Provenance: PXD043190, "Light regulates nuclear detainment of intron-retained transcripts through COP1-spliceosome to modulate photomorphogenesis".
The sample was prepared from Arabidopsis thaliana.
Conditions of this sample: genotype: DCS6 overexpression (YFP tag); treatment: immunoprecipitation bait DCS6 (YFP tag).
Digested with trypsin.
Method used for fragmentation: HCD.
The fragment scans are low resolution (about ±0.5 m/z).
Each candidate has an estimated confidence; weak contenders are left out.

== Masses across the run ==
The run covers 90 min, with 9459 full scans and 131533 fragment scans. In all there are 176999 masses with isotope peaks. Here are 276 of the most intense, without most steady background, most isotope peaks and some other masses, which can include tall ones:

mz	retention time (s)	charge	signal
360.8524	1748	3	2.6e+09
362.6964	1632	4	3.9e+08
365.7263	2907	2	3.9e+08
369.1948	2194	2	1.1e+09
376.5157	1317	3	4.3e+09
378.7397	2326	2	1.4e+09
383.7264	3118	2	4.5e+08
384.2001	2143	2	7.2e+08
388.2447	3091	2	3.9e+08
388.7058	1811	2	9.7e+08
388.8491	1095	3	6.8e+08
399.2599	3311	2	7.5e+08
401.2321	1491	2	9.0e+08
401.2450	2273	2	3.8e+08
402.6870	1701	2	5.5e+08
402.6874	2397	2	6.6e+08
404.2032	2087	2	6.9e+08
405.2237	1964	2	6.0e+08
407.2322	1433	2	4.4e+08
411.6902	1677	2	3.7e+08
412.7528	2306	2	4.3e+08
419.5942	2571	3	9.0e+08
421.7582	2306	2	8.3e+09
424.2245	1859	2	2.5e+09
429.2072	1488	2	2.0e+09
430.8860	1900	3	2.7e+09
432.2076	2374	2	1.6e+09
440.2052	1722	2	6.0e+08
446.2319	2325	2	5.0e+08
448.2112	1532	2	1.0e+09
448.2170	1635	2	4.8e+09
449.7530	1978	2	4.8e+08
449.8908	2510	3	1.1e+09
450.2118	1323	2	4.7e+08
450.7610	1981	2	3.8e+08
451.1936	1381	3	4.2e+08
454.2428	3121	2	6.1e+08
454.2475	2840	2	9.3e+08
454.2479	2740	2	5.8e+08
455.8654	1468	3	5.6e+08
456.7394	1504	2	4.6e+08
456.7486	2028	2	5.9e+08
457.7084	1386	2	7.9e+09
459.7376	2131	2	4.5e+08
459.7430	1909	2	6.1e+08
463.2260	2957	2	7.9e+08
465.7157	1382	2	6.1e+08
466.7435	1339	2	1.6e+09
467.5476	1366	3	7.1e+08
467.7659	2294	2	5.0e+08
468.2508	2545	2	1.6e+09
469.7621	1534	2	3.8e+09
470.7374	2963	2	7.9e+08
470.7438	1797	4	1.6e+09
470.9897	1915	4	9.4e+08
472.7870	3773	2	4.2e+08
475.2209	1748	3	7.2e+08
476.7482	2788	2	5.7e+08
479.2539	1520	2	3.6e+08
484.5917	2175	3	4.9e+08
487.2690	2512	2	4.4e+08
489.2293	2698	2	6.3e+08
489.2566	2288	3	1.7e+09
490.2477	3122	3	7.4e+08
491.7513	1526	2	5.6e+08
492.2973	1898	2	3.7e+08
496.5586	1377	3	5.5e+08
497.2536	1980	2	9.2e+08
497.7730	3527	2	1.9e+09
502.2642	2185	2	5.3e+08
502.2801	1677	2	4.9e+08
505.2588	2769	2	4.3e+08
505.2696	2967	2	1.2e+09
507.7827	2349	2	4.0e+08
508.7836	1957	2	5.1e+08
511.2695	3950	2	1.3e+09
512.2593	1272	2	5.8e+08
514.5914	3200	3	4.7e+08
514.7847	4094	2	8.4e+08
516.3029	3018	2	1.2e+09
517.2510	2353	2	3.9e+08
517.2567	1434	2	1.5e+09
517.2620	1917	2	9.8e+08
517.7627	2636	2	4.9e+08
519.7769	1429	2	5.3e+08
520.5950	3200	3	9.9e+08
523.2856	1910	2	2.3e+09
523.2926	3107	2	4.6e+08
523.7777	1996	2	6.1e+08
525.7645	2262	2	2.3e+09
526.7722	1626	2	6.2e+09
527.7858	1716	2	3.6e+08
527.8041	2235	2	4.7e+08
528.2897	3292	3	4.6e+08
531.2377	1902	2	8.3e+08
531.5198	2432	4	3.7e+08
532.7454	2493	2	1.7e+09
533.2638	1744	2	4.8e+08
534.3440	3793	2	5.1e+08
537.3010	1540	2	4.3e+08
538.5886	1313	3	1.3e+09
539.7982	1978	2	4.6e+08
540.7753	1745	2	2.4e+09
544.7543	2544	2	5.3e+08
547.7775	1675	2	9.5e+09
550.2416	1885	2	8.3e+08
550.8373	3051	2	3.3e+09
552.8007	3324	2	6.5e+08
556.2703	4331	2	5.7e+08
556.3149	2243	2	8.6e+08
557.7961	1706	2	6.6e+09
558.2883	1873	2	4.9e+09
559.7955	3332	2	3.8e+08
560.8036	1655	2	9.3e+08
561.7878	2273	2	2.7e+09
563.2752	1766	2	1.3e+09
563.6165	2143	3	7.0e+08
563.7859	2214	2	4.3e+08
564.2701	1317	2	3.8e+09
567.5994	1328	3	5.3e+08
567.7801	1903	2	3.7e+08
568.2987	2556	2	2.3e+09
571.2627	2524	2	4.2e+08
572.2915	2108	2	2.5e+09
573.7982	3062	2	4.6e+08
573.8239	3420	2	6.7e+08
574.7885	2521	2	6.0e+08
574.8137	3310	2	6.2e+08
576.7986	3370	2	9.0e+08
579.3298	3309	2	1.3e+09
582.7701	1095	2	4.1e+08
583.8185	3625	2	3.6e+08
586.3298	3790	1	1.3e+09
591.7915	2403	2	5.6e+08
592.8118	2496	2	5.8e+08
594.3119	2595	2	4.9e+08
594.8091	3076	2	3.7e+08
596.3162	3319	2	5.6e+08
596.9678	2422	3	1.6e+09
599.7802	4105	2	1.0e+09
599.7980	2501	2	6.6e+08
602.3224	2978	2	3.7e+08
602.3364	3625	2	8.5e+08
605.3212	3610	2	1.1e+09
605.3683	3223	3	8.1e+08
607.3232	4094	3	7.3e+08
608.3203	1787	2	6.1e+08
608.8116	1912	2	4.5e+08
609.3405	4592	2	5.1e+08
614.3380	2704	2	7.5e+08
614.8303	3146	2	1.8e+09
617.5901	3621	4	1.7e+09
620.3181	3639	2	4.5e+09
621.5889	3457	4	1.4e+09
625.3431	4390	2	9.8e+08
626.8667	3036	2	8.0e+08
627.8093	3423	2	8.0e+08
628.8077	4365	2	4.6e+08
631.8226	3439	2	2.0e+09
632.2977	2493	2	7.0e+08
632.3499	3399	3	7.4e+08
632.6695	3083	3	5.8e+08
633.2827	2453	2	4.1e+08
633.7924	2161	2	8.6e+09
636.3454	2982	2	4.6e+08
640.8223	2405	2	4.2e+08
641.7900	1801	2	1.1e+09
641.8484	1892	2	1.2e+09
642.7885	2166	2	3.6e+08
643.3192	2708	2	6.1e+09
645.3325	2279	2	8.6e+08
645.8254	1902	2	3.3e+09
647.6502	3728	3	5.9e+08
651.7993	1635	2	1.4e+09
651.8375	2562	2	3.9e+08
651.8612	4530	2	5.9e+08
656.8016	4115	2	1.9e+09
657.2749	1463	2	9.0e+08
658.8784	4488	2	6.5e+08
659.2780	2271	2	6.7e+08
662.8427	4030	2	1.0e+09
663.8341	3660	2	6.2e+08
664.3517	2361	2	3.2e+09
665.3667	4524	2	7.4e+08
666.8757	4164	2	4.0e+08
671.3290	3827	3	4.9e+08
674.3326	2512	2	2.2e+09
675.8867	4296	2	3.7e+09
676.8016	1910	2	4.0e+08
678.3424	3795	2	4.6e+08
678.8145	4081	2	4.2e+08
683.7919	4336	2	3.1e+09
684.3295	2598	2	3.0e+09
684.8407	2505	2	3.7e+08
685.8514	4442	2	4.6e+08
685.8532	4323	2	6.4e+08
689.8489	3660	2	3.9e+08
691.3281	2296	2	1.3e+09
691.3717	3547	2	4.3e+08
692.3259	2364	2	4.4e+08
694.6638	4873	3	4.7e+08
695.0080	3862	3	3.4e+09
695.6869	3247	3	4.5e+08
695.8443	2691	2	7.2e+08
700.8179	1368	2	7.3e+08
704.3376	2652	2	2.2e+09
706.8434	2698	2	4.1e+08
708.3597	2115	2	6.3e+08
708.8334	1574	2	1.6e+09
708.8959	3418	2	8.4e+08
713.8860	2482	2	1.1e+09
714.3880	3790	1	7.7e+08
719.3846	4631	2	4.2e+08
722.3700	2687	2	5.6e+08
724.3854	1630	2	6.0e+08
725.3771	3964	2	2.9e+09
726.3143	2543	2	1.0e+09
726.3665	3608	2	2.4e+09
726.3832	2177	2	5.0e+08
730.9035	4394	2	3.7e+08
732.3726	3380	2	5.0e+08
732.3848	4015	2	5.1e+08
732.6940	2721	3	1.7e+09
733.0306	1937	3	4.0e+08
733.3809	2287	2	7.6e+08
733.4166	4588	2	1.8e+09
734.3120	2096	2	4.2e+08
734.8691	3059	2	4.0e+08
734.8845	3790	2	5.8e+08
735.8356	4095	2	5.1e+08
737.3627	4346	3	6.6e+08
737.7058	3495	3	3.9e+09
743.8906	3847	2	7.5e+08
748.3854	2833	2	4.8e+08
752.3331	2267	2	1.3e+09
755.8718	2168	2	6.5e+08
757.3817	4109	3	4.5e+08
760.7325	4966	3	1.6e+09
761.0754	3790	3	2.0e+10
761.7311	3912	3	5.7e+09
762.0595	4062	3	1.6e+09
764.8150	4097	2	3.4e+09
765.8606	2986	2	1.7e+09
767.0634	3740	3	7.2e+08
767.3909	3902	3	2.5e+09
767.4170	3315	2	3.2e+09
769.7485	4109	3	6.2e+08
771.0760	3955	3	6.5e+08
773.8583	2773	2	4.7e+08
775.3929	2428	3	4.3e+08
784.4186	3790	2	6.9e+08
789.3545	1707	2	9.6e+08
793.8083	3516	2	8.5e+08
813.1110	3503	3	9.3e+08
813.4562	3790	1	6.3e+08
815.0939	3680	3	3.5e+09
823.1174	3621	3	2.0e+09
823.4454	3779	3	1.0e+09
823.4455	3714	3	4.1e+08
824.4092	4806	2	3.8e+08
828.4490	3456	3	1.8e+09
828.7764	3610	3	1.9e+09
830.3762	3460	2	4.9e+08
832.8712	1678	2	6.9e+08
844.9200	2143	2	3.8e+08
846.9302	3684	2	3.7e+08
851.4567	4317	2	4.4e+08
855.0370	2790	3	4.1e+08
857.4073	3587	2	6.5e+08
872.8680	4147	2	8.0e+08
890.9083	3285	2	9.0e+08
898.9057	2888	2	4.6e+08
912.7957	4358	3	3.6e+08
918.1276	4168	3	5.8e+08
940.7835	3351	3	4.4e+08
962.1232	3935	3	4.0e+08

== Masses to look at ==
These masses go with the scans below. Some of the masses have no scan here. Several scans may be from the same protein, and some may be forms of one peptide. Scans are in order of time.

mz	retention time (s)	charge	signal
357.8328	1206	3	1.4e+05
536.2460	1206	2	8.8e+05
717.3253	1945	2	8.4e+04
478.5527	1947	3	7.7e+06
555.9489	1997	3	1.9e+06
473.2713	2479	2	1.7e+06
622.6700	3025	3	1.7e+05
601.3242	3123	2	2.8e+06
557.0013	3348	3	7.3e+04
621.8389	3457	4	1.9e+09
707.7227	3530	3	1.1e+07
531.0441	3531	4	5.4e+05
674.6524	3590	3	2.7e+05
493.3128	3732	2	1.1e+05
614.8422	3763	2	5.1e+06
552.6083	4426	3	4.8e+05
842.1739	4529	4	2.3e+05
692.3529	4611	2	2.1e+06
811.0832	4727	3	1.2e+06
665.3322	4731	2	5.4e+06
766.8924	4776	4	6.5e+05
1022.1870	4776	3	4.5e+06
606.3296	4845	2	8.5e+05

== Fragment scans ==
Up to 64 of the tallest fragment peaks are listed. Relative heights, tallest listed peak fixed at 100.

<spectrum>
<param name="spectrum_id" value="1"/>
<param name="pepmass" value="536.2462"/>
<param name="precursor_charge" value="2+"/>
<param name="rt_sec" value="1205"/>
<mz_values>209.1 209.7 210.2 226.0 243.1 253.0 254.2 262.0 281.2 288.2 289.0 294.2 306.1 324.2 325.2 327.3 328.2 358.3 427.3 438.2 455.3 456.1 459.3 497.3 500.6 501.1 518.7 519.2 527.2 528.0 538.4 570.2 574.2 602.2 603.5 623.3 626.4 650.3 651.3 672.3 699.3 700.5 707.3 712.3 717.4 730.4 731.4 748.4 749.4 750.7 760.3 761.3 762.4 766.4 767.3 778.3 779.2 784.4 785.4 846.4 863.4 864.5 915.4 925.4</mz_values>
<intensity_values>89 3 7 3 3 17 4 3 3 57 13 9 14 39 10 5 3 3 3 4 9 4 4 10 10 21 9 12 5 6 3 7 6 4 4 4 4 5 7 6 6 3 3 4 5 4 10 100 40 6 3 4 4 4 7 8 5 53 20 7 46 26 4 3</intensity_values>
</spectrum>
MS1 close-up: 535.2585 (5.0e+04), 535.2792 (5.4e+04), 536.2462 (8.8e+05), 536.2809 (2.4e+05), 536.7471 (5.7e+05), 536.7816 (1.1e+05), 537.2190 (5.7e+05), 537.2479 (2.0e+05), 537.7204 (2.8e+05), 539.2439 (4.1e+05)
Candidates:
1. AHDPDNQFK - 0.99
From: Small ribosomal subunit protein uS17c (RPS17, P16180)
Fragment assignments: 209.1 = b2; 294.2 = y2; 306.1 = b3-H2O; 324.2 = b3; 519.2 = y4-NH3 or b5-NH3; 650.3 = b6; 651.3 = y5; 730.4 = y6-H2O; 731.4 = y6-NH3; 748.4 = y6; 749.4 = y6 M+1; 760.3 = b7-H2O; 761.3 = b7-NH3; 778.3 = b7; 779.2 = b7 M+1; 846.4 = y7-NH3; 863.4 = y7; 864.5 = y7 M+1; 925.4 = b8

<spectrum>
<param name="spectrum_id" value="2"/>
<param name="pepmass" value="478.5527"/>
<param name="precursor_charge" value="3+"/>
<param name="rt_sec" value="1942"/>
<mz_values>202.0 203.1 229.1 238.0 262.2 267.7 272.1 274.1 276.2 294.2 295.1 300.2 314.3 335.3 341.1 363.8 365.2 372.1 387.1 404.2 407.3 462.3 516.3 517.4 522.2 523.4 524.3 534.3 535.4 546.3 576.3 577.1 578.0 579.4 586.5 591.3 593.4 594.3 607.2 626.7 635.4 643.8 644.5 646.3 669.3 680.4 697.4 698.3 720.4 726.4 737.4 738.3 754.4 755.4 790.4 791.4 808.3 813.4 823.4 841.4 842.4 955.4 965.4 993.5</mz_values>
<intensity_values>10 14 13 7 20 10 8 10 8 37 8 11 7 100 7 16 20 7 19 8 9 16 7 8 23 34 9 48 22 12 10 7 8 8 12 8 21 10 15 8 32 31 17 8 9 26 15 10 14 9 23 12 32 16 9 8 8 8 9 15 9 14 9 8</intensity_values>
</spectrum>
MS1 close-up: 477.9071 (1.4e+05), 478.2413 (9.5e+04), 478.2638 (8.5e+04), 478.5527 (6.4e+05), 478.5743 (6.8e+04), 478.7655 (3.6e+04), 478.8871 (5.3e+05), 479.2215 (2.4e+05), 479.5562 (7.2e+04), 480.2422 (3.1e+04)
Candidates:
1. FDRDYGSNNAFK - 0.99
From: Plant UBX domain-containing protein 10 (PUX10, Q9M0N1)
Fragment assignments: 267.7 = b4^2; 276.2 = y2-H2O; 294.2 = y2; 365.2 = y3; 462.3 = y4-NH3; 516.3 = b4-H2O; 534.3 = b4; 586.5 = y10^2; 593.4 = y5; 594.3 = y5 M+1; 643.8 = y11^2; 644.5 = b11^2; 680.4 = y6; 697.4 = b5; 720.4 = y7-NH3; 737.4 = y7; 738.3 = y7 M+1; 754.4 = b6; 755.4 = b6 M+1; 823.4 = b7-H2O; 841.4 = b7; 842.4 = b7 M+1; 955.4 = b8

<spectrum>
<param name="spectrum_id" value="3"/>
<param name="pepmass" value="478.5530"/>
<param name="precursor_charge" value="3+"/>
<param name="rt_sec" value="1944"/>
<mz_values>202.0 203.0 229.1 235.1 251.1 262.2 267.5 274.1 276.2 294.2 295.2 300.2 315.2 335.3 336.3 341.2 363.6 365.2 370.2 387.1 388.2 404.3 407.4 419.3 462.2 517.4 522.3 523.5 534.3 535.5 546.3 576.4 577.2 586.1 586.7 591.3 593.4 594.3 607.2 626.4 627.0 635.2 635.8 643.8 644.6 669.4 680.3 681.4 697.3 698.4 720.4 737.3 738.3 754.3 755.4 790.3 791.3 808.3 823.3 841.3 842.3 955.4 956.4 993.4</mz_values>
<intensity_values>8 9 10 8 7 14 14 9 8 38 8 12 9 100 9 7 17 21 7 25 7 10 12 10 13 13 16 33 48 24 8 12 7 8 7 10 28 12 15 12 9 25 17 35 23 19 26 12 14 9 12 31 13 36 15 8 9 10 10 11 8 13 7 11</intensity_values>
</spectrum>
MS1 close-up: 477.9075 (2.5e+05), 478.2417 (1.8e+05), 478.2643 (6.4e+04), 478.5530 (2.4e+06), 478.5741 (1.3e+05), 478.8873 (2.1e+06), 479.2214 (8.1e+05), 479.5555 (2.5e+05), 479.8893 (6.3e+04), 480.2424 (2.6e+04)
The same precursor as scan 2 and at about the same time. Recurring here: that scan's b8, y2, y3, y5, y6, y7, y10^2 and y11^2.
Candidates:
1. FDRDYGSNNAFK - 0.99
From: Plant UBX domain-containing protein 10 (PUX10, Q9M0N1)
Fragment assignments: 235.1 = a2; 267.5 = b4^2; 276.2 = y2-H2O; 294.2 = y2; 365.2 = y3; 419.3 = b3; 462.2 = y4-NH3; 534.3 = b4; 586.1 = y10^2; 593.4 = y5; 594.3 = y5 M+1; 643.8 = y11^2; 680.3 = y6; 681.4 = y6 M+1; 697.3 = b5; 737.3 = y7; 738.3 = y7 M+1; 754.3 = b6; 755.4 = b6 M+1; 823.3 = b7-H2O; 841.3 = b7; 842.3 = b7 M+1; 955.4 = b8; 956.4 = b8 M+1

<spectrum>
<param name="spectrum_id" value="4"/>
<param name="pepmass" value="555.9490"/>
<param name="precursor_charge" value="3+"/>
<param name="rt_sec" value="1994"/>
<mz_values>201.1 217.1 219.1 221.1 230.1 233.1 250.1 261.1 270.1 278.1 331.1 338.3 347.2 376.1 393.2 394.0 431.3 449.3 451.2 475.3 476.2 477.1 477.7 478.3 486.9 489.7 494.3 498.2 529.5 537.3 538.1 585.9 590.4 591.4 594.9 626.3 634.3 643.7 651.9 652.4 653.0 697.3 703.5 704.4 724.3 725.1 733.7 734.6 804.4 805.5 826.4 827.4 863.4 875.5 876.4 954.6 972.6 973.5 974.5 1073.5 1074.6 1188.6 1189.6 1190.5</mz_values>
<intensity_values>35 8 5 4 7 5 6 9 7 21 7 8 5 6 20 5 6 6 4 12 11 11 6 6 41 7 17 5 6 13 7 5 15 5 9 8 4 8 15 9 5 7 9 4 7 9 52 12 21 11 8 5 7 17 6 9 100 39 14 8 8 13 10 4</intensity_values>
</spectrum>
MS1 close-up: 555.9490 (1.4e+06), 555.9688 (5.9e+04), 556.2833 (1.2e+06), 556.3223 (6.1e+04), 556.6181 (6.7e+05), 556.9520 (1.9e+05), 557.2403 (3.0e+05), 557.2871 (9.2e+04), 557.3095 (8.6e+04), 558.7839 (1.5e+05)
Candidates:
1. TVYNDTPATIDKAEK - 0.75
2. TVYNDTPATLDKAEK - 0.25
From: Nitrilase 1 (NIT1, P32961) (or a close relative)
Fragment assignments (first sequence): 201.1 = b2; 347.2 = y3; 475.3 = y4; 486.9 = y9^2; 537.3 = y10^2; 585.9 = y11-H2O^2; 590.4 = y5; 591.4 = y5 M+1; 594.9 = y11^2; 703.5 = y6; 704.4 = y6 M+1; 724.3 = y13-H2O^2; 733.7 = y13^2; 804.4 = y7; 805.5 = y7 M+1; 875.5 = y8; 876.4 = y8 M+1; 972.6 = y9; 973.5 = y9 M+1; 1073.5 = y10; 1188.6 = y11; 1189.6 = y11 M+1

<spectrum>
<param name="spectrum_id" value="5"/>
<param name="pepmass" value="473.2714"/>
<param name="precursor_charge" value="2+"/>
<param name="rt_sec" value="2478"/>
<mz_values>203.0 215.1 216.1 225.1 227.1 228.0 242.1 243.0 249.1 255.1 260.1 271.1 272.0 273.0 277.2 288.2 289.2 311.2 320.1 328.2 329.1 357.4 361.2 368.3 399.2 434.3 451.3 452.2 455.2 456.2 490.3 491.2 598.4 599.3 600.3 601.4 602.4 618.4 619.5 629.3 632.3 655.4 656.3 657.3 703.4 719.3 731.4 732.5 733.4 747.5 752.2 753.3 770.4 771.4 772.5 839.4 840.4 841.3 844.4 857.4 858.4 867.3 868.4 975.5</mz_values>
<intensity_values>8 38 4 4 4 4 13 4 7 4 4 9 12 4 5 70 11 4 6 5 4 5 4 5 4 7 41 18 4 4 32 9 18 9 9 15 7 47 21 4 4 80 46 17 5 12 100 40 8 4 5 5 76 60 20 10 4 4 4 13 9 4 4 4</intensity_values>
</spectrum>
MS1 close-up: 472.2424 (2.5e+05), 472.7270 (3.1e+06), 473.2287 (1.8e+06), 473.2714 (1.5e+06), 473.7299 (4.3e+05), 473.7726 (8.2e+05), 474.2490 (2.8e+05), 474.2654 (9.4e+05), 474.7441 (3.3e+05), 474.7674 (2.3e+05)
Candidates:
1. TLLQSDLR - 0.99
From: hypothetical protein (At1g75460, A0A178W5M9)
Fragment assignments: 215.1 = b2; 271.1 = y2-NH3; 288.2 = y2; 328.2 = b3; 456.2 = b4; 490.3 = y4; 491.2 = y4 M+1; 600.3 = y5-H2O; 601.4 = y5-NH3; 602.4 = y5-NH3 M+1; 618.4 = y5; 619.5 = y5 M+1; 731.4 = y6; 732.5 = y6 M+1; 844.4 = y7

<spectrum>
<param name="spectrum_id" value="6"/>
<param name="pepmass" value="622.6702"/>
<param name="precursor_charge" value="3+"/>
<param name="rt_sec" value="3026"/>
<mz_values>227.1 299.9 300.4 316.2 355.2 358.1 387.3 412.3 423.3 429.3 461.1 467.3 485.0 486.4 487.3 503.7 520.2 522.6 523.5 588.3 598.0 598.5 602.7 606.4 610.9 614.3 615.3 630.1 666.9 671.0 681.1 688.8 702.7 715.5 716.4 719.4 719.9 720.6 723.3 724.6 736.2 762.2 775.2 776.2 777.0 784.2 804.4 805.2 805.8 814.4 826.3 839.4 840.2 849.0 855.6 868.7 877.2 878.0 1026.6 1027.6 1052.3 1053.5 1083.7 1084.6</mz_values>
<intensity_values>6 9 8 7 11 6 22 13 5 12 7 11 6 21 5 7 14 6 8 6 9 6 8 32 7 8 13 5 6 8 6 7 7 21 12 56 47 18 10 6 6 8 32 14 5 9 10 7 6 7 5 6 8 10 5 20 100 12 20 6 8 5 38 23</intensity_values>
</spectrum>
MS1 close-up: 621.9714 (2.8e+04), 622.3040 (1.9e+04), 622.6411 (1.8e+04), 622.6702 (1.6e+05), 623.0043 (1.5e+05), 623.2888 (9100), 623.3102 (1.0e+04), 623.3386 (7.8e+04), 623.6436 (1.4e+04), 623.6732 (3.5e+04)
Candidates:
1. LGEEPEKGPDVTQVLVR - 0.99
From: Plant UBX domain-containing protein 10 (PUX10, Q9M0N1)
Fragment assignments: 387.3 = y3; 429.3 = b4; 486.4 = y4; 487.3 = y4 M+1; 606.4 = y11^2; 671.0 = y12^2; 715.5 = y6; 716.4 = y6 M+1; 719.4 = y13^2; 775.2 = y14-H2O^2; 784.2 = y14^2; 877.2 = y16^2; 1026.6 = y9; 1027.6 = y9 M+1; 1083.7 = y10; 1084.6 = y10 M+1

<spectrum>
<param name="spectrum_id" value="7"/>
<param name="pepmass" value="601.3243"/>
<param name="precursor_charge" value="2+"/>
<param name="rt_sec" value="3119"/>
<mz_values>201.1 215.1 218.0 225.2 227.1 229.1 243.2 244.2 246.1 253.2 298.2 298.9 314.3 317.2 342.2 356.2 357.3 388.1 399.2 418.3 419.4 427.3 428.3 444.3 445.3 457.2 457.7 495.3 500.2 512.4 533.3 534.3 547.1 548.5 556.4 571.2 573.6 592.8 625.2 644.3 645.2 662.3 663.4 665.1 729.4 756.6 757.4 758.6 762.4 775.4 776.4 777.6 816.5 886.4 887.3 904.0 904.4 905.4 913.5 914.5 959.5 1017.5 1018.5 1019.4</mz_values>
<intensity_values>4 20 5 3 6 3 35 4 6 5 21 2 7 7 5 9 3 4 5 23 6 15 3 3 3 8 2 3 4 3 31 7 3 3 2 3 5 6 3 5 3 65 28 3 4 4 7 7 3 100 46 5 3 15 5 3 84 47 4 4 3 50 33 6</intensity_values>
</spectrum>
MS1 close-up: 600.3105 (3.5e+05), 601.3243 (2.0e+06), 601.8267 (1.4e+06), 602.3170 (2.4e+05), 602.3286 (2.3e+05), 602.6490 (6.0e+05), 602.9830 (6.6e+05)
Candidates:
1. ALLELEDTAAR - 0.99
From: hypothetical protein (At1g75460, A0A178W5M9)
Fragment assignments: 229.1 = y2-NH3; 246.1 = y2; 298.2 = b3; 317.2 = y3; 399.2 = a4; 418.3 = y4; 419.4 = y4 M+1; 427.3 = b4; 428.3 = b4 M+1; 512.4 = a5; 533.3 = y5; 534.3 = y5 M+1; 644.3 = y6-H2O; 662.3 = y6; 663.4 = y6 M+1; 757.4 = y7-H2O; 775.4 = y7; 776.4 = y7 M+1; 886.4 = y8-H2O; 904.4 = y8; 905.4 = y8 M+1; 1017.5 = y9; 1018.5 = y9 M+1

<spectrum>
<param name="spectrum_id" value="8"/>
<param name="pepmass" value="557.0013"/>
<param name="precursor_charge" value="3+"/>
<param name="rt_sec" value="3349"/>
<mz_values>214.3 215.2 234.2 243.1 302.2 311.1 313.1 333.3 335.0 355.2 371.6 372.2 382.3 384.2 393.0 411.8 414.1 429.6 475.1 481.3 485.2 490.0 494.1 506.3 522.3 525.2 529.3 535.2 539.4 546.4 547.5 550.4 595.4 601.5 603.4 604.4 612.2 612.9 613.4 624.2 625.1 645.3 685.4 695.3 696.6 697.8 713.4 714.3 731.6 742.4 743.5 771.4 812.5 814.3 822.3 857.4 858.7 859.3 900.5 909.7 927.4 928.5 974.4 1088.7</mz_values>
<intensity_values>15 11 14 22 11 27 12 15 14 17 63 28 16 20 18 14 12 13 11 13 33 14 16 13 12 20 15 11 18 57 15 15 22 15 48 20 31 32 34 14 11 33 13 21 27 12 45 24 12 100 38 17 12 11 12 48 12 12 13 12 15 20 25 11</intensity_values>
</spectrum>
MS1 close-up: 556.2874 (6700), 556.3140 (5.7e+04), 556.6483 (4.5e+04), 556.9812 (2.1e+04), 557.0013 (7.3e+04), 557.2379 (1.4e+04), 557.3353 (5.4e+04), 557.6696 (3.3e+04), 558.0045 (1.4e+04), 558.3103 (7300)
Candidates:
1. KLTVIGTVDPVNVVSK - 0.99
From: Heavy metal-associated isoprenylated plant protein 39 (HIPP39, O03982)
Fragment assignments: 234.2 = y2; 333.3 = y3; 371.6 = y7^2; 529.3 = y10^2 or y5-NH3; 546.4 = y5; 547.5 = y5 M+1; 595.4 = b6-NH3; 645.3 = y6; 685.4 = a7; 713.4 = b7; 742.4 = y7; 743.5 = y7 M+1; 771.4 = y15^2; 812.5 = b8; 857.4 = y8; 927.4 = b9

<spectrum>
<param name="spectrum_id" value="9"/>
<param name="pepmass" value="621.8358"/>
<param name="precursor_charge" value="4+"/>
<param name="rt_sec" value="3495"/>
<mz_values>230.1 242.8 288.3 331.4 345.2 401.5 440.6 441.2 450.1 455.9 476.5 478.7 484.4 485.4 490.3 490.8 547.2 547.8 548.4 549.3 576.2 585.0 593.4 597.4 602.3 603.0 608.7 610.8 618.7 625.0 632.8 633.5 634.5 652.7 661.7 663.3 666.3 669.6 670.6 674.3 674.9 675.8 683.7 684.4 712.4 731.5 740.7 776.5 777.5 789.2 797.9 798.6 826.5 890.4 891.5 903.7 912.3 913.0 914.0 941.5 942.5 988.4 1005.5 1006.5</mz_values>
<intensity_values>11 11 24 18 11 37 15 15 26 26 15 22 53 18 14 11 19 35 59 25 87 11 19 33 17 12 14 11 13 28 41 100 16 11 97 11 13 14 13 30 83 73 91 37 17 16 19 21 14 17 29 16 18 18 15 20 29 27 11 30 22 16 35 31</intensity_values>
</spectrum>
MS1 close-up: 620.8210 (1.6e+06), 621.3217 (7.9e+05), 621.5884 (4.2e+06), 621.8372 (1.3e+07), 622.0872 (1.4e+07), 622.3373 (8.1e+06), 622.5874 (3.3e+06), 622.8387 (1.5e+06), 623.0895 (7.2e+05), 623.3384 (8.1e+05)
Candidates:
1. GEITPVSLPPTLYKPSEKVEGDK - 0.70
2. DTDMISNLPDDVLGKILSLVPTK - 0.15
From: Sister chromatid cohesion protein PDS5 homolog A (PDS5A, B6EUB3), if the peptide is right
Fragment assignments (first sequence): 401.5 = b4; 547.2 = b11^2; 597.4 = b6; 684.4 = b7

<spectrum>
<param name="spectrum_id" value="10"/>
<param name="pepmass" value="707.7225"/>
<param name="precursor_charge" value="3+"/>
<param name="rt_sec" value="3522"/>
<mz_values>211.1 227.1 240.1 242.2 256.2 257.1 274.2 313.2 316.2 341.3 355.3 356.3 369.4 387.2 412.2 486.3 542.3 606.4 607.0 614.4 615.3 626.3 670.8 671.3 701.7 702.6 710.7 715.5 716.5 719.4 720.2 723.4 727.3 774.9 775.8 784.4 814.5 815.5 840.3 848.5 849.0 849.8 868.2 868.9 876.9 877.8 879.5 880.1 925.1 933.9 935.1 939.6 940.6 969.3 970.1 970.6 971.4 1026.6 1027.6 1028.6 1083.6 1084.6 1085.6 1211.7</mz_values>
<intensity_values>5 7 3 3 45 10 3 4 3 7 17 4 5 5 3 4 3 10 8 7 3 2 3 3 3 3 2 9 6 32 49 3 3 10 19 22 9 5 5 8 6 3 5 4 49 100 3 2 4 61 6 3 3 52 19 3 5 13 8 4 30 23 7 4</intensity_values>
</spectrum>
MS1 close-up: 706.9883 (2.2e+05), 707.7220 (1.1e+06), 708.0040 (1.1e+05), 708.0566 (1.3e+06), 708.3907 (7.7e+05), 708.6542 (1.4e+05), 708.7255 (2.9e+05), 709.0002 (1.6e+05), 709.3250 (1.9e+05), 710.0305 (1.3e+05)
Relative to scan 6, this peptide measures about 255.16 Da heavier. Shared peaks include scan 6's y4, y6, y9, y10, y11^2, y12^2, y13^2 and y16^2.
Candidates:
1. ALALGEEPEKGPDVTQVLVR - 0.99
From: Plant UBX domain-containing protein 10 (PUX10, Q9M0N1)
Fragment assignments: 256.2 = b3; 274.2 = y2; 387.2 = y3; 486.3 = y4; 542.3 = y10^2; 606.4 = y11^2; 614.4 = y5; 615.3 = y5 M+1; 670.8 = y12^2; 715.5 = y6; 719.4 = y13^2; 774.9 = y14-H2O^2; 814.5 = y7; 815.5 = y7 M+1; 848.5 = y15^2; 876.9 = y16^2; 933.9 = y17^2; 969.3 = y18^2; 1026.6 = y9; 1027.6 = y9 M+1; 1083.6 = y10; 1084.6 = y10 M+1; 1211.7 = y11

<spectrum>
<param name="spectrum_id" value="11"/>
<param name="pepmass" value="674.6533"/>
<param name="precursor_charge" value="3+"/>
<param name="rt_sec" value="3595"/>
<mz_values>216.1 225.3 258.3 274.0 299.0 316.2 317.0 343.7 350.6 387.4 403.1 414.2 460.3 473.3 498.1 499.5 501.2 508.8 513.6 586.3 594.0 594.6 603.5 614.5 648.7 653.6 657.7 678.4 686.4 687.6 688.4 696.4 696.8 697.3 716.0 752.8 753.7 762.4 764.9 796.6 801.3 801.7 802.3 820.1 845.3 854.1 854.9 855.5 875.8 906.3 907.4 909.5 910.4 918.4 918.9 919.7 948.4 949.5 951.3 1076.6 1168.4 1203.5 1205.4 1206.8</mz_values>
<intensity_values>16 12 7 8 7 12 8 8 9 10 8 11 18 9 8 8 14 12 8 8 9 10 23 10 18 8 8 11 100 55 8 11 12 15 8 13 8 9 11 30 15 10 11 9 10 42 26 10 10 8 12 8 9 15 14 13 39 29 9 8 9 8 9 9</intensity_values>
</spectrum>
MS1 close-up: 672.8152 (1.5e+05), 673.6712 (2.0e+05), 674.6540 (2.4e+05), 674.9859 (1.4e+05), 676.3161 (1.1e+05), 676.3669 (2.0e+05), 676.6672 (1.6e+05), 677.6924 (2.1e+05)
Candidates:
1. WEDSIADEKFDPETALR - 0.99
From: MLO-like protein 1 (MLO1, O49621)
Fragment assignments: 316.2 = b2; 343.7 = y6^2; 403.1 = a3; 460.3 = y4; 603.5 = y10^2; 686.4 = y6; 696.8 = y12^2; 752.8 = y13^2; 796.6 = y14^2; 801.3 = y7; 854.1 = y15^2; 909.5 = y16-H2O^2; 918.4 = y16^2; 948.4 = y8; 949.5 = y8 M+1; 1076.6 = y9; 1203.5 = b10-H2O; 1205.4 = y10

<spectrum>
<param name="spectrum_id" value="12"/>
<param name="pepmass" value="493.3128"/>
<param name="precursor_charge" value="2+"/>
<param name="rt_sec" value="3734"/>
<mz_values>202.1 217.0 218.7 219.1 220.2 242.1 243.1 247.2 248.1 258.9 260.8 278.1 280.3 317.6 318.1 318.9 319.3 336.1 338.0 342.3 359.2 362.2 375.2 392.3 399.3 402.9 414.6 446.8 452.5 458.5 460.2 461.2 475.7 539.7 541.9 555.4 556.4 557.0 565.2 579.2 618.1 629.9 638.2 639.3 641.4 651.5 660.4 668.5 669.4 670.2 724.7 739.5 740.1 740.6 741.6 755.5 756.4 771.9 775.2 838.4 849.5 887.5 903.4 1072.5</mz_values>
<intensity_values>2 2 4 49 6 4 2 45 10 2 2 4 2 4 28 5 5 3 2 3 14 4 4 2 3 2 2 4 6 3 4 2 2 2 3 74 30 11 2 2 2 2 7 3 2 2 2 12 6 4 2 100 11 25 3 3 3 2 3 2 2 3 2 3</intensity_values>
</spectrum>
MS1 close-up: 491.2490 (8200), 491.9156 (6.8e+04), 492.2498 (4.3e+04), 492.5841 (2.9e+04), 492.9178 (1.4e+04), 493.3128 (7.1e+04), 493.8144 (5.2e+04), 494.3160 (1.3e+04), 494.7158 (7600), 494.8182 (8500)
Candidates:
1. FVALPVIAR - 0.99
From: Small ribosomal subunit protein uS17c (RPS17, P16180)
Fragment assignments: 219.1 = a2; 247.2 = b2; 318.1 = b3; 342.3 = y3-NH3; 359.2 = y3; 555.4 = y5; 556.4 = y5 M+1; 668.5 = y6; 669.4 = y6 M+1; 739.5 = y7

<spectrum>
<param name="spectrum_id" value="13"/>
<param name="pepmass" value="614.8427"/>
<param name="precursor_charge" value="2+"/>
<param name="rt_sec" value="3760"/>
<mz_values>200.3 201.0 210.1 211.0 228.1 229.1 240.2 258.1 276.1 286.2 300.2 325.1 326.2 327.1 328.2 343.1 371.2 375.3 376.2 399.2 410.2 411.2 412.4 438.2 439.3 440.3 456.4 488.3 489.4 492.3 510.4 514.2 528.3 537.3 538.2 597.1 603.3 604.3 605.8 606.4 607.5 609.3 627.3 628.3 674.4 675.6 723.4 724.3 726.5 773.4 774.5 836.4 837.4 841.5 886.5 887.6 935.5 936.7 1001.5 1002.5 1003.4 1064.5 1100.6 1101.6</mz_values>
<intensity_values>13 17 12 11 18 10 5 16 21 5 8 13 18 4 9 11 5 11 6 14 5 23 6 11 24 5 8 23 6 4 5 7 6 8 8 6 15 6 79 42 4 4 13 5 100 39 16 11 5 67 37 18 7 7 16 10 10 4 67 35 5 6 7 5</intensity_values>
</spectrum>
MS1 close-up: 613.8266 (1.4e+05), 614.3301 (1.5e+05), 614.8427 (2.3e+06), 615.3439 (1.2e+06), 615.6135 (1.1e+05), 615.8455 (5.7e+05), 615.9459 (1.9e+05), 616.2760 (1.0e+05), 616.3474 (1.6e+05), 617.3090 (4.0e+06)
Candidates:
1. QVDLVADLVEK - 0.99
From: Transmembrane protein 18 (TMEM18, F4HUY1)
Fragment assignments: 210.1 = b2-H2O; 228.1 = b2; 258.1 = y2-H2O; 276.1 = y2; 325.1 = b3-H2O; 326.2 = b3-NH3; 343.1 = b3; 375.3 = y3; 438.2 = b4-H2O; 439.3 = b4-NH3; 440.3 = b4-NH3 M+1; 488.3 = y4; 489.4 = y4 M+1; 537.3 = b5-H2O; 603.3 = y5; 604.3 = y5 M+1; 605.8 = precursor-H2O^2; 609.3 = b6-NH3; 674.4 = y6; 675.6 = y6 M+1; 723.4 = b7-H2O; 773.4 = y7; 774.5 = y7 M+1; 836.4 = b8-H2O; 886.5 = y8; 887.6 = y8 M+1; 935.5 = b9-H2O; 936.7 = b9-H2O M+1; 1001.5 = y9; 1002.5 = y9 M+1; 1064.5 = b10-H2O; 1100.6 = y10; 1101.6 = y10 M+1

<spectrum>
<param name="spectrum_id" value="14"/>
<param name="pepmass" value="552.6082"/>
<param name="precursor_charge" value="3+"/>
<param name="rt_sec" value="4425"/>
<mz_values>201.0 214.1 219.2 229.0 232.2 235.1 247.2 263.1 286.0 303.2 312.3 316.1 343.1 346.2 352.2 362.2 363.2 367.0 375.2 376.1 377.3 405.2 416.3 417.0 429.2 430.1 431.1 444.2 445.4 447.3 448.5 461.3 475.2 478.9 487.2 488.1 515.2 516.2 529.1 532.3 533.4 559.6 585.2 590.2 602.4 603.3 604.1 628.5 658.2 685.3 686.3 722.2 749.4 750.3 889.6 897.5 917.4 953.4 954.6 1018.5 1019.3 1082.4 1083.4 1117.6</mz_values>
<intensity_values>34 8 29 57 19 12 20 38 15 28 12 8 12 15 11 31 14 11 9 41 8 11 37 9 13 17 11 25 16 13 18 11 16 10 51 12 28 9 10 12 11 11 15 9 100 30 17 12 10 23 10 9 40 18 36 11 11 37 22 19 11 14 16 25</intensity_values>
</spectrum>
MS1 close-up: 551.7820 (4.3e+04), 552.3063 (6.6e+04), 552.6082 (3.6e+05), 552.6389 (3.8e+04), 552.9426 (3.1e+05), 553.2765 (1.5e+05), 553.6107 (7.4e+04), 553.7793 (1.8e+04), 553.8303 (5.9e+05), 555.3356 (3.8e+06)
Candidates:
1. IDFVVEGFM[+15.9949]DALQR - 0.99
From: Plant UBX domain-containing protein 10 (PUX10, Q9M0N1)
Fragment assignments: 201.0 = a2; 229.0 = b2; 303.2 = y2; 375.2 = y6^2; 376.1 = b3; 377.3 = b3 M+1; 416.3 = y3; 475.2 = b4; 487.2 = y4; 488.1 = y4 M+1; 602.4 = y5; 603.3 = y5 M+1; 685.3 = b6-H2O; 686.3 = b6-H2O M+1; 749.4 = y6; 750.3 = y6 M+1; 953.4 = y8; 1082.4 = y9

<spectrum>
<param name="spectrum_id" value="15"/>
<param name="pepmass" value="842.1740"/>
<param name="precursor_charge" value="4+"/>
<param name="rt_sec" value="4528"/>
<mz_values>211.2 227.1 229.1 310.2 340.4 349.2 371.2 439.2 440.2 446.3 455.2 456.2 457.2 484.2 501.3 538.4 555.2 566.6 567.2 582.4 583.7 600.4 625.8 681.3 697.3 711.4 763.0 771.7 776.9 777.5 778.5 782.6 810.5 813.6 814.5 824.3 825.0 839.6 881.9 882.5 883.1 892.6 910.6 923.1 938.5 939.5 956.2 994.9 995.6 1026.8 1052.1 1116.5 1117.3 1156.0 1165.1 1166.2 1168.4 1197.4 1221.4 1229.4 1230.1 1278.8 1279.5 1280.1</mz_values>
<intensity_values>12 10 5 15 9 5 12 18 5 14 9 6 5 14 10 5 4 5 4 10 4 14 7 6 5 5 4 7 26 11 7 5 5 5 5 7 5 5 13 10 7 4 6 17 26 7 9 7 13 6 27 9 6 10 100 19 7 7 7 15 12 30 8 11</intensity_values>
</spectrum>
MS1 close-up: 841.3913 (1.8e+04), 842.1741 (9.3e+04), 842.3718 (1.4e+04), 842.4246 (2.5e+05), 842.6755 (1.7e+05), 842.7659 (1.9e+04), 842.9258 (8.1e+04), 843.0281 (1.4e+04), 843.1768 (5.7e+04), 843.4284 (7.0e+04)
Candidates:
1. QDSGLVPIVEPEILLDGEHDIDRTYDVAEK - 0.90
From: Fructose-bisphosphate aldolase 2, chloroplastic (FBA2, Q944G9)
Fragment assignments: 227.1 = b2-NH3; 371.2 = b4-NH3; 446.3 = y4; 455.2 = b9^2; 484.2 = b5-NH3; 501.3 = b5; 582.4 = b6-H2O or y15-H2O^3; 600.4 = b6; 697.3 = b7; 776.9 = y20^3; 810.5 = b8; 881.9 = y15^2 or b24^3; 892.6 = b9-NH3; 923.1 = y24^3; 938.5 = y16^2; 956.2 = y25^3; 1116.5 = y19^2; 1229.4 = y21^2; 1278.8 = y22^2

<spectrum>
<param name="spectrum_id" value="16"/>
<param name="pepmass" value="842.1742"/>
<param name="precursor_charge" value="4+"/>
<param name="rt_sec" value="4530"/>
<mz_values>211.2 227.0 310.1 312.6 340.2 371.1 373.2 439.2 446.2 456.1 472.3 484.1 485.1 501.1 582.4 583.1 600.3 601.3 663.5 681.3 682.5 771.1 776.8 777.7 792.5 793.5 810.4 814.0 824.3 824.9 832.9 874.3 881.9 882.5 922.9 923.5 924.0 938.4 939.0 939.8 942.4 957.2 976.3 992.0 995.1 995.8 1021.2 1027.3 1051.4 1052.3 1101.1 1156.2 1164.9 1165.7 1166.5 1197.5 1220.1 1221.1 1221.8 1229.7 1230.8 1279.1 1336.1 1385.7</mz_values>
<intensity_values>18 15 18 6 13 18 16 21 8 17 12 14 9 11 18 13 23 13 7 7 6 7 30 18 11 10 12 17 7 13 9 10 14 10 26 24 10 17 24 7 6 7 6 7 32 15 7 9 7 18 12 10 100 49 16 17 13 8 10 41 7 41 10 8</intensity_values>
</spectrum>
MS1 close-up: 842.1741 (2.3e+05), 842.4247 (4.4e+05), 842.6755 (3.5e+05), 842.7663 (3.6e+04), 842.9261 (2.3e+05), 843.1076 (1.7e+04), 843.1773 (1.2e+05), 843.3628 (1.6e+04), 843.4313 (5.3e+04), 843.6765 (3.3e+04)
The same precursor as scan 15 and at about the same time. The peaks in common include scan 15's b5, b6, b8, y4, y16^2, y20^3, y22^2 and y24^3.
Candidates:
1. QDSGLVPIVEPEILLDGEHDIDRTYDVAEK - 0.90
From: Fructose-bisphosphate aldolase 2, chloroplastic (FBA2, Q944G9)
Fragment assignments: 227.0 = b2-NH3; 371.1 = b4-NH3; 446.2 = y4; 501.1 = b5; 582.4 = b6-H2O or y15-H2O^3; 600.3 = b6; 776.8 = y20^3; 792.5 = b8-H2O; 810.4 = b8; 824.3 = y14^2; 881.9 = y15^2; 922.9 = y24^3; 938.4 = y16^2; 995.1 = y17^2; 1051.4 = y18^2; 1164.9 = y20^2; 1279.1 = y22^2

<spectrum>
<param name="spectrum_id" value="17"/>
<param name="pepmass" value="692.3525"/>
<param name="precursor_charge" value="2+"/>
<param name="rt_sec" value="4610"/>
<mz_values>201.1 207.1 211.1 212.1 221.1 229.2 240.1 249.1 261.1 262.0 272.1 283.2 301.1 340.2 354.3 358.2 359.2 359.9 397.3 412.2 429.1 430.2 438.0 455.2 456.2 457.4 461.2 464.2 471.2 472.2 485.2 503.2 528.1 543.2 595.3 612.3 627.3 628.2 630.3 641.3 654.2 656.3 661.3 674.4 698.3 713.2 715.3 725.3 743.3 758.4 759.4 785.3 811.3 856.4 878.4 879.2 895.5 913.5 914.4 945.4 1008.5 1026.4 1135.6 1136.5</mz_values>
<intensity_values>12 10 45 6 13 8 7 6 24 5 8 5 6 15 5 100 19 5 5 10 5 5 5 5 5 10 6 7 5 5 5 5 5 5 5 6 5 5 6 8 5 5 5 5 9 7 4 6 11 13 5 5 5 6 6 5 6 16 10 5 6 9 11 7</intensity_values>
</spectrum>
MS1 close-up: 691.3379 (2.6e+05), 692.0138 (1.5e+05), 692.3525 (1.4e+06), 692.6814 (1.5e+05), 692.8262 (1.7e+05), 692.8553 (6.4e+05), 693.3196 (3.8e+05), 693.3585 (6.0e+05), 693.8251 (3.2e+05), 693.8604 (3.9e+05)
Candidates:
1. AEAGGDELLGLPLE - 0.99
From: Small ribosomal subunit protein uS17c (RPS17, P16180)
Fragment assignments: 201.1 = b2; 261.1 = y2; 272.1 = b3; 301.1 = a4; 340.2 = y3-H2O; 358.2 = y3; 359.2 = y3 M+1; 471.2 = y4; 612.3 = b7-H2O; 630.3 = b7; 641.3 = y6; 715.3 = a8; 725.3 = b8-H2O; 743.3 = b8; 856.4 = b9; 895.5 = b10-H2O; 913.5 = b10; 914.4 = b10 M+1; 1008.5 = b11-H2O; 1026.4 = b11

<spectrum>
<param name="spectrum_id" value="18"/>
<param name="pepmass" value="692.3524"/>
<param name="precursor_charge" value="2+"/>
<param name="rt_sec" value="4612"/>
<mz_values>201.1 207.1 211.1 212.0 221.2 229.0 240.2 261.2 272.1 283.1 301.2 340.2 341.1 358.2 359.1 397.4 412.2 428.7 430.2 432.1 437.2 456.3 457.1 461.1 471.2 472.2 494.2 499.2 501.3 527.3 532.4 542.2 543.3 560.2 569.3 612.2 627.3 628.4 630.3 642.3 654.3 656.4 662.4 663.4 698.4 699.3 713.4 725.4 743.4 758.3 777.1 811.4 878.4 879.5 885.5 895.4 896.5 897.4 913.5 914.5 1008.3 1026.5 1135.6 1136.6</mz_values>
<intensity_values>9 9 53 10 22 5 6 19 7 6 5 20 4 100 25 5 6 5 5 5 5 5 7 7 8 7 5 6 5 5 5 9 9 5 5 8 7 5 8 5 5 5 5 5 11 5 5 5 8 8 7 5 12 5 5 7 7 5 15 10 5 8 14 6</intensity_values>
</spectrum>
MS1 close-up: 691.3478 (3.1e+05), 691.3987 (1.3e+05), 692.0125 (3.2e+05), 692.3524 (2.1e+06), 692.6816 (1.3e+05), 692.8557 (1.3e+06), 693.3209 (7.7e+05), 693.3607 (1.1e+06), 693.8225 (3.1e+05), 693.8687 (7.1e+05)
Same precursor as scan 17 and at about the same time. Recurring here: scan 17's b3, b7, b8, b10, b11, y2, y3 and y4.
Candidates:
1. AEAGGDELLGLPLE - 0.99
From: Small ribosomal subunit protein uS17c (RPS17, P16180)
Fragment assignments: 201.1 = b2; 261.2 = y2; 272.1 = b3; 301.2 = a4; 340.2 = y3-H2O; 358.2 = y3; 359.1 = y3 M+1; 471.2 = y4; 501.3 = b6; 612.2 = b7-H2O; 630.3 = b7; 725.4 = b8-H2O; 743.4 = b8; 885.5 = a10; 895.4 = b10-H2O; 913.5 = b10; 914.5 = b10 M+1; 1026.5 = b11

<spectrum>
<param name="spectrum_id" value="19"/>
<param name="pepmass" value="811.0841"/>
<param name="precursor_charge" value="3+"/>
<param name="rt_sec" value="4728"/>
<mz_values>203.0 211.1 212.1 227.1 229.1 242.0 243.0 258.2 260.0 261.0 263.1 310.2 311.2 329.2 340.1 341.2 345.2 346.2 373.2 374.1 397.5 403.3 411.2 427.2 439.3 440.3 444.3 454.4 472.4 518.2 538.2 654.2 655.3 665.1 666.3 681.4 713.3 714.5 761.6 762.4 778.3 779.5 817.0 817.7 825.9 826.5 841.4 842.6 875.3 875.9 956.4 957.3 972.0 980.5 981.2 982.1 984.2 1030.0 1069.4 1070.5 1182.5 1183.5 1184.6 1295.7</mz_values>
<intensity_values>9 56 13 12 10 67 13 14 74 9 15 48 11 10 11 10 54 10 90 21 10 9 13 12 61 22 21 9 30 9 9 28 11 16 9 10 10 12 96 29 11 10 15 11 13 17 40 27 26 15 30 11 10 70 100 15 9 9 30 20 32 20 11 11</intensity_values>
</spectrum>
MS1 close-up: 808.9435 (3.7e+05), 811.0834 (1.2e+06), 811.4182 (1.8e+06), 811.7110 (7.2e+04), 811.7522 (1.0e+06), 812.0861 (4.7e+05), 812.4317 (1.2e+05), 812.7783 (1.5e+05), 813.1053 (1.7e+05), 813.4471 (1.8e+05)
Candidates:
1. DSGLVPIVEPEILLDGEHDIDR - 0.99
From: Fructose-bisphosphate aldolase 2, chloroplastic (FBA2, Q944G9)
Fragment assignments: 203.0 = b2; 242.0 = b3-H2O; 260.0 = b3; 345.2 = a4; 373.2 = b4; 374.1 = b4 M+1; 403.3 = y3; 472.4 = b5; 518.2 = y4; 655.3 = y5; 713.3 = y12^2; 761.6 = y13^2; 825.9 = y14^2; 841.4 = y7; 842.6 = y7 M+1; 875.3 = y15^2; 956.4 = y8; 957.3 = y8 M+1; 980.5 = y17^2; 1030.0 = y18^2; 1069.4 = y9; 1070.5 = y9 M+1; 1182.5 = y10; 1183.5 = y10 M+1; 1295.7 = y11

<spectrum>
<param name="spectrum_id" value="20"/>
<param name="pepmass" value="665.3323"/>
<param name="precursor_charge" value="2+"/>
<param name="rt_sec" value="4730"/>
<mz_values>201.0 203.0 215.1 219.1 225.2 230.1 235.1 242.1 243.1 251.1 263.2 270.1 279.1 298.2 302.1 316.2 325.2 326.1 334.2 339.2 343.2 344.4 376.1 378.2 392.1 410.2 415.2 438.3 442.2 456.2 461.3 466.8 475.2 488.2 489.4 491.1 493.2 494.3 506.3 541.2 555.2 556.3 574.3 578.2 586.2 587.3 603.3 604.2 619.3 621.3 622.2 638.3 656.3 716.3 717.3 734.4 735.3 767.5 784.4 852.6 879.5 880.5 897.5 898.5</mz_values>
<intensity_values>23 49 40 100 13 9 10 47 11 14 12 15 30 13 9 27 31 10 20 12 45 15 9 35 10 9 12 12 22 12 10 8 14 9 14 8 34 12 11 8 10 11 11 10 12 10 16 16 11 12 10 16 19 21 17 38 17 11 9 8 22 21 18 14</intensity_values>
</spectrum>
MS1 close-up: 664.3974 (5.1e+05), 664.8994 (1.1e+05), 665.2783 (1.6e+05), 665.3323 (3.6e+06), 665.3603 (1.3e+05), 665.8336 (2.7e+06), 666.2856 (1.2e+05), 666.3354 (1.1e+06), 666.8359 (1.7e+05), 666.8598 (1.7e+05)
Candidates:
1. IQTLYDYVDSL - 0.99
From: Plant UBX domain-containing protein 10 (PUX10, Q9M0N1)
Fragment assignments: 219.1 = y2; 225.2 = b2-NH3; 242.1 = b2; 316.2 = y3-H2O; 325.2 = b3-H2O; 334.2 = y3; 343.2 = b3; 415.2 = y4-H2O; 438.3 = b4-H2O; 456.2 = b4; 578.2 = y5-H2O; 619.3 = b5; 656.3 = precursor-H2O^2; 734.4 = b6; 735.3 = b6 M+1; 879.5 = b7-H2O; 897.5 = b7

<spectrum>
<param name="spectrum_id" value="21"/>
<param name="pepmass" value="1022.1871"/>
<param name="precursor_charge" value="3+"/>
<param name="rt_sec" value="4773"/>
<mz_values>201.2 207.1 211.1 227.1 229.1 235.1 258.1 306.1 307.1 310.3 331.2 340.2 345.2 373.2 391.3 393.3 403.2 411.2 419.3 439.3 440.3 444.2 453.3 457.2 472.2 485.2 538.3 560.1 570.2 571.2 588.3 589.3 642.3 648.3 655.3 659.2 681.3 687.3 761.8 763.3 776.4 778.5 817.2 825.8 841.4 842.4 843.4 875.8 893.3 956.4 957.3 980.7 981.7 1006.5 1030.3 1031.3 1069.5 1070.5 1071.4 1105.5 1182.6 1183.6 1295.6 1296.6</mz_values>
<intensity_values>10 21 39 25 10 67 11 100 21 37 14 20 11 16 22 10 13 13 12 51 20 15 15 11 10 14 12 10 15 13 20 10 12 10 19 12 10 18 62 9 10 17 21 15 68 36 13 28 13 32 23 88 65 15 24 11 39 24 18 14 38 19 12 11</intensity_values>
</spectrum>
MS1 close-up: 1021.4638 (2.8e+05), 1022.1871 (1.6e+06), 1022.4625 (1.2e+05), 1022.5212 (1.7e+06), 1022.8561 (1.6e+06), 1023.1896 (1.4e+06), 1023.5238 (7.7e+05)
Relative to scan 19, this peptide measures about 633.31 Da heavier. Shared peaks include scan 19's y7, y8, y9, y10, y11, y14^2, y17^2 and y18^2. Moved by the same mass: that scan's b3 to 893.3 (b9 here), b4 to 1006.5 (b10 here), b5 to 1105.5 (b11 here).
Candidates:
1. YAAISQDSGLVPIVEPEILLDGEHDIDR - 0.99
From: Fructose-bisphosphate aldolase 2, chloroplastic (FBA2, Q944G9)
Fragment assignments: 207.1 = a2; 235.1 = b2; 306.1 = b3; 403.2 = y3; 419.3 = b4; 655.3 = y5; 687.3 = y18^3; 825.8 = y14^2; 841.4 = y7; 842.4 = y7 M+1; 893.3 = b9; 956.4 = y8; 957.3 = y8 M+1; 980.7 = y17^2; 1006.5 = b10; 1030.3 = y18^2; 1069.5 = y9; 1070.5 = y9 M+1; 1105.5 = b11; 1182.6 = y10; 1183.6 = y10 M+1; 1295.6 = y11; 1296.6 = y11 M+1

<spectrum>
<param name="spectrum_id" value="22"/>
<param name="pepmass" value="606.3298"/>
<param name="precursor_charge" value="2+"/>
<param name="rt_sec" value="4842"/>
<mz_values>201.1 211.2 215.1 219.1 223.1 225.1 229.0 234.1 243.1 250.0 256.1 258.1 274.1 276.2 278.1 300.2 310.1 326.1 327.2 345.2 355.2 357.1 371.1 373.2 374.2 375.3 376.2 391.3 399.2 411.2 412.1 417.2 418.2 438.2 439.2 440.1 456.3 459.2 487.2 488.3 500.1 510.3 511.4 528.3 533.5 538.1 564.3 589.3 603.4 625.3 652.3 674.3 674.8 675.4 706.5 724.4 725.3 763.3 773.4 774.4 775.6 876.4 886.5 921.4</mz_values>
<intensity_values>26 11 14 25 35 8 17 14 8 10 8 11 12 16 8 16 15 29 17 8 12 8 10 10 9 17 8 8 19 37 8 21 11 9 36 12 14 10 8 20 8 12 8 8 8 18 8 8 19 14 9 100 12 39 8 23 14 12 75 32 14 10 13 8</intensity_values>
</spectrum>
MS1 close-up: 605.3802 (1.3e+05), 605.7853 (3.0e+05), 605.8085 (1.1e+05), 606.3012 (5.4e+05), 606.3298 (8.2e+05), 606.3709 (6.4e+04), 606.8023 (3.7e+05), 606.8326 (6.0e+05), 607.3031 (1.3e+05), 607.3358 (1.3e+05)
Compared with scan 13, this peptide measures about 17.03 Da lighter. Shared peaks include that scan's y2, y3, y4, y5, y6, y7 and y8. Shifted by that mass: that scan's b2 to 211.2, b3 to 326.1.
Candidates:
1. [-17.0265]-QVDLVADLVEK - 0.99
From: Transmembrane protein 18 (TMEM18, F4HUY1)
Fragment assignments: 211.2 = b2; 258.1 = y2-H2O; 276.2 = y2; 326.1 = b3; 357.1 = y3-H2O; 375.3 = y3; 411.2 = a4; 439.2 = b4; 440.1 = b4 M+1; 488.3 = y4; 510.3 = a5; 603.4 = y5; 674.3 = y6; 724.4 = b7; 773.4 = y7; 774.4 = y7 M+1; 886.5 = y8

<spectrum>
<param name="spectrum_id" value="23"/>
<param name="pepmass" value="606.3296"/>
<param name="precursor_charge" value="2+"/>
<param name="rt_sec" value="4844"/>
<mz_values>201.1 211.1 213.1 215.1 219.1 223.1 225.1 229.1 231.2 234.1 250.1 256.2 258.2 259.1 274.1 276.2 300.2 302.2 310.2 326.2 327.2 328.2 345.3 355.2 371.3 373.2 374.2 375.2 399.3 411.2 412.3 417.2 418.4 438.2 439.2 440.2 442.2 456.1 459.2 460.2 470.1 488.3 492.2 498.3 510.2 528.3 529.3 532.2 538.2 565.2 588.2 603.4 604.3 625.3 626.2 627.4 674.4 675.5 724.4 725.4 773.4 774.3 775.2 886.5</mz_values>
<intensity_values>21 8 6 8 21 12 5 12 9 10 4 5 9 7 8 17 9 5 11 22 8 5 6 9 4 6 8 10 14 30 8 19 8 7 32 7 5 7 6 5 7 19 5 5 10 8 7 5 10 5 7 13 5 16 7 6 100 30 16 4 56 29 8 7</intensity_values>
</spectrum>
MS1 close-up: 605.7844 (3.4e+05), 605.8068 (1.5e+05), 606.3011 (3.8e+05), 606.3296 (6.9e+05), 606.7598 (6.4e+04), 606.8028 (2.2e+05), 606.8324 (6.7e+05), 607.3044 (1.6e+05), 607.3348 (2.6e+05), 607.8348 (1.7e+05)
Same precursor as scan 22 and at about the same time. The peaks in common include that scan's b7, y2, y3, y4, y5, y6, y7 and y8.
Candidates:
1. [-17.0265]-QVDLVADLVEK - 0.99
From: Transmembrane protein 18 (TMEM18, F4HUY1)
Fragment assignments: 211.1 = b2; 258.2 = y2-H2O; 276.2 = y2; 302.2 = y5^2; 326.2 = b3; 375.2 = y3; 411.2 = a4; 439.2 = b4; 440.2 = b4 M+1; 488.3 = y4; 538.2 = b5; 603.4 = y5; 604.3 = y5 M+1; 674.4 = y6; 675.5 = y6 M+1; 724.4 = b7; 725.4 = b7 M+1; 773.4 = y7; 774.3 = y7 M+1; 886.5 = y8

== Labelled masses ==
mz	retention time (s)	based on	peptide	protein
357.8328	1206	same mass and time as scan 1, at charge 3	AHDPDNQFK	RPS17
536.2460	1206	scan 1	AHDPDNQFK	RPS17
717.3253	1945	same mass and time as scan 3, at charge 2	FDRDYGSNNAFK	PUX10
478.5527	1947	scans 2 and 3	FDRDYGSNNAFK	PUX10
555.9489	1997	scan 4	TVYNDTPATIDKAEK (I or L uncertain)	NIT1 (or a close relative)
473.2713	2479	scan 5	TLLQSDLR	hypothetical protein (A0A178W5M9)
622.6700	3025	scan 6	LGEEPEKGPDVTQVLVR	PUX10
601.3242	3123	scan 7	ALLELEDTAAR	hypothetical protein (A0A178W5M9)
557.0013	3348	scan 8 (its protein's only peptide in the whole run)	KLTVIGTVDPVNVVSK	HIPP39 (rests on one peptide)
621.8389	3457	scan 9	GEITPVSLPPTLYKPSEKVEGDK (uncertain)	PDS5A, if the peptide is right
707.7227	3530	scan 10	ALALGEEPEKGPDVTQVLVR	PUX10
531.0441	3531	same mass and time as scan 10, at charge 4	ALALGEEPEKGPDVTQVLVR	PUX10
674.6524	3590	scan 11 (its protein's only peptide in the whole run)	WEDSIADEKFDPETALR	MLO1 (rests on one peptide)
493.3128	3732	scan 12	FVALPVIAR	RPS17
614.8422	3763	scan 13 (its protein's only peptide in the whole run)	QVDLVADLVEK	TMEM18 (rests on one peptide)
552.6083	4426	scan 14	IDFVVEGFM[+15.9949]DALQR	PUX10
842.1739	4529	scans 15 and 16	QDSGLVPIVEPEILLDGEHDIDRTYDVAEK	FBA2
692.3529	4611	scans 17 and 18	AEAGGDELLGLPLE	RPS17
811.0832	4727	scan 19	DSGLVPIVEPEILLDGEHDIDR	FBA2
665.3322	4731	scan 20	IQTLYDYVDSL	PUX10
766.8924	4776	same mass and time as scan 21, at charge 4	YAAISQDSGLVPIVEPEILLDGEHDIDR	FBA2
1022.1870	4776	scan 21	YAAISQDSGLVPIVEPEILLDGEHDIDR	FBA2
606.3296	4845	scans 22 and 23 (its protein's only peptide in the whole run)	[-17.0265]-QVDLVADLVEK	TMEM18 (rests on one peptide)

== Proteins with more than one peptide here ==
- Scans 1, 12, 17 and 18: 3 peptides of Small ribosomal subunit protein uS17c (RPS17, P16180). These scans cover residues 91-99, 118-126 and 131-144 of its 149 residues.
- Scans 2, 3, 6, 10, 14 and 20: 5 peptides of Plant UBX domain-containing protein 10 (PUX10, Q9M0N1). These scans cover residues 171-196, 390-409 and 426-436 of its 480 residues.
- Scans 5 and 7: 2 peptides of hypothetical protein (At1g75460, A0A178W5M9). These scans cover residues 102-109 and 239-249 of its 278 residues.
- Scans 15, 16, 19 and 21: 3 peptides of Fructose-bisphosphate aldolase 2, chloroplastic (FBA2, Q944G9). These scans cover residues 211-245 of its 398 residues.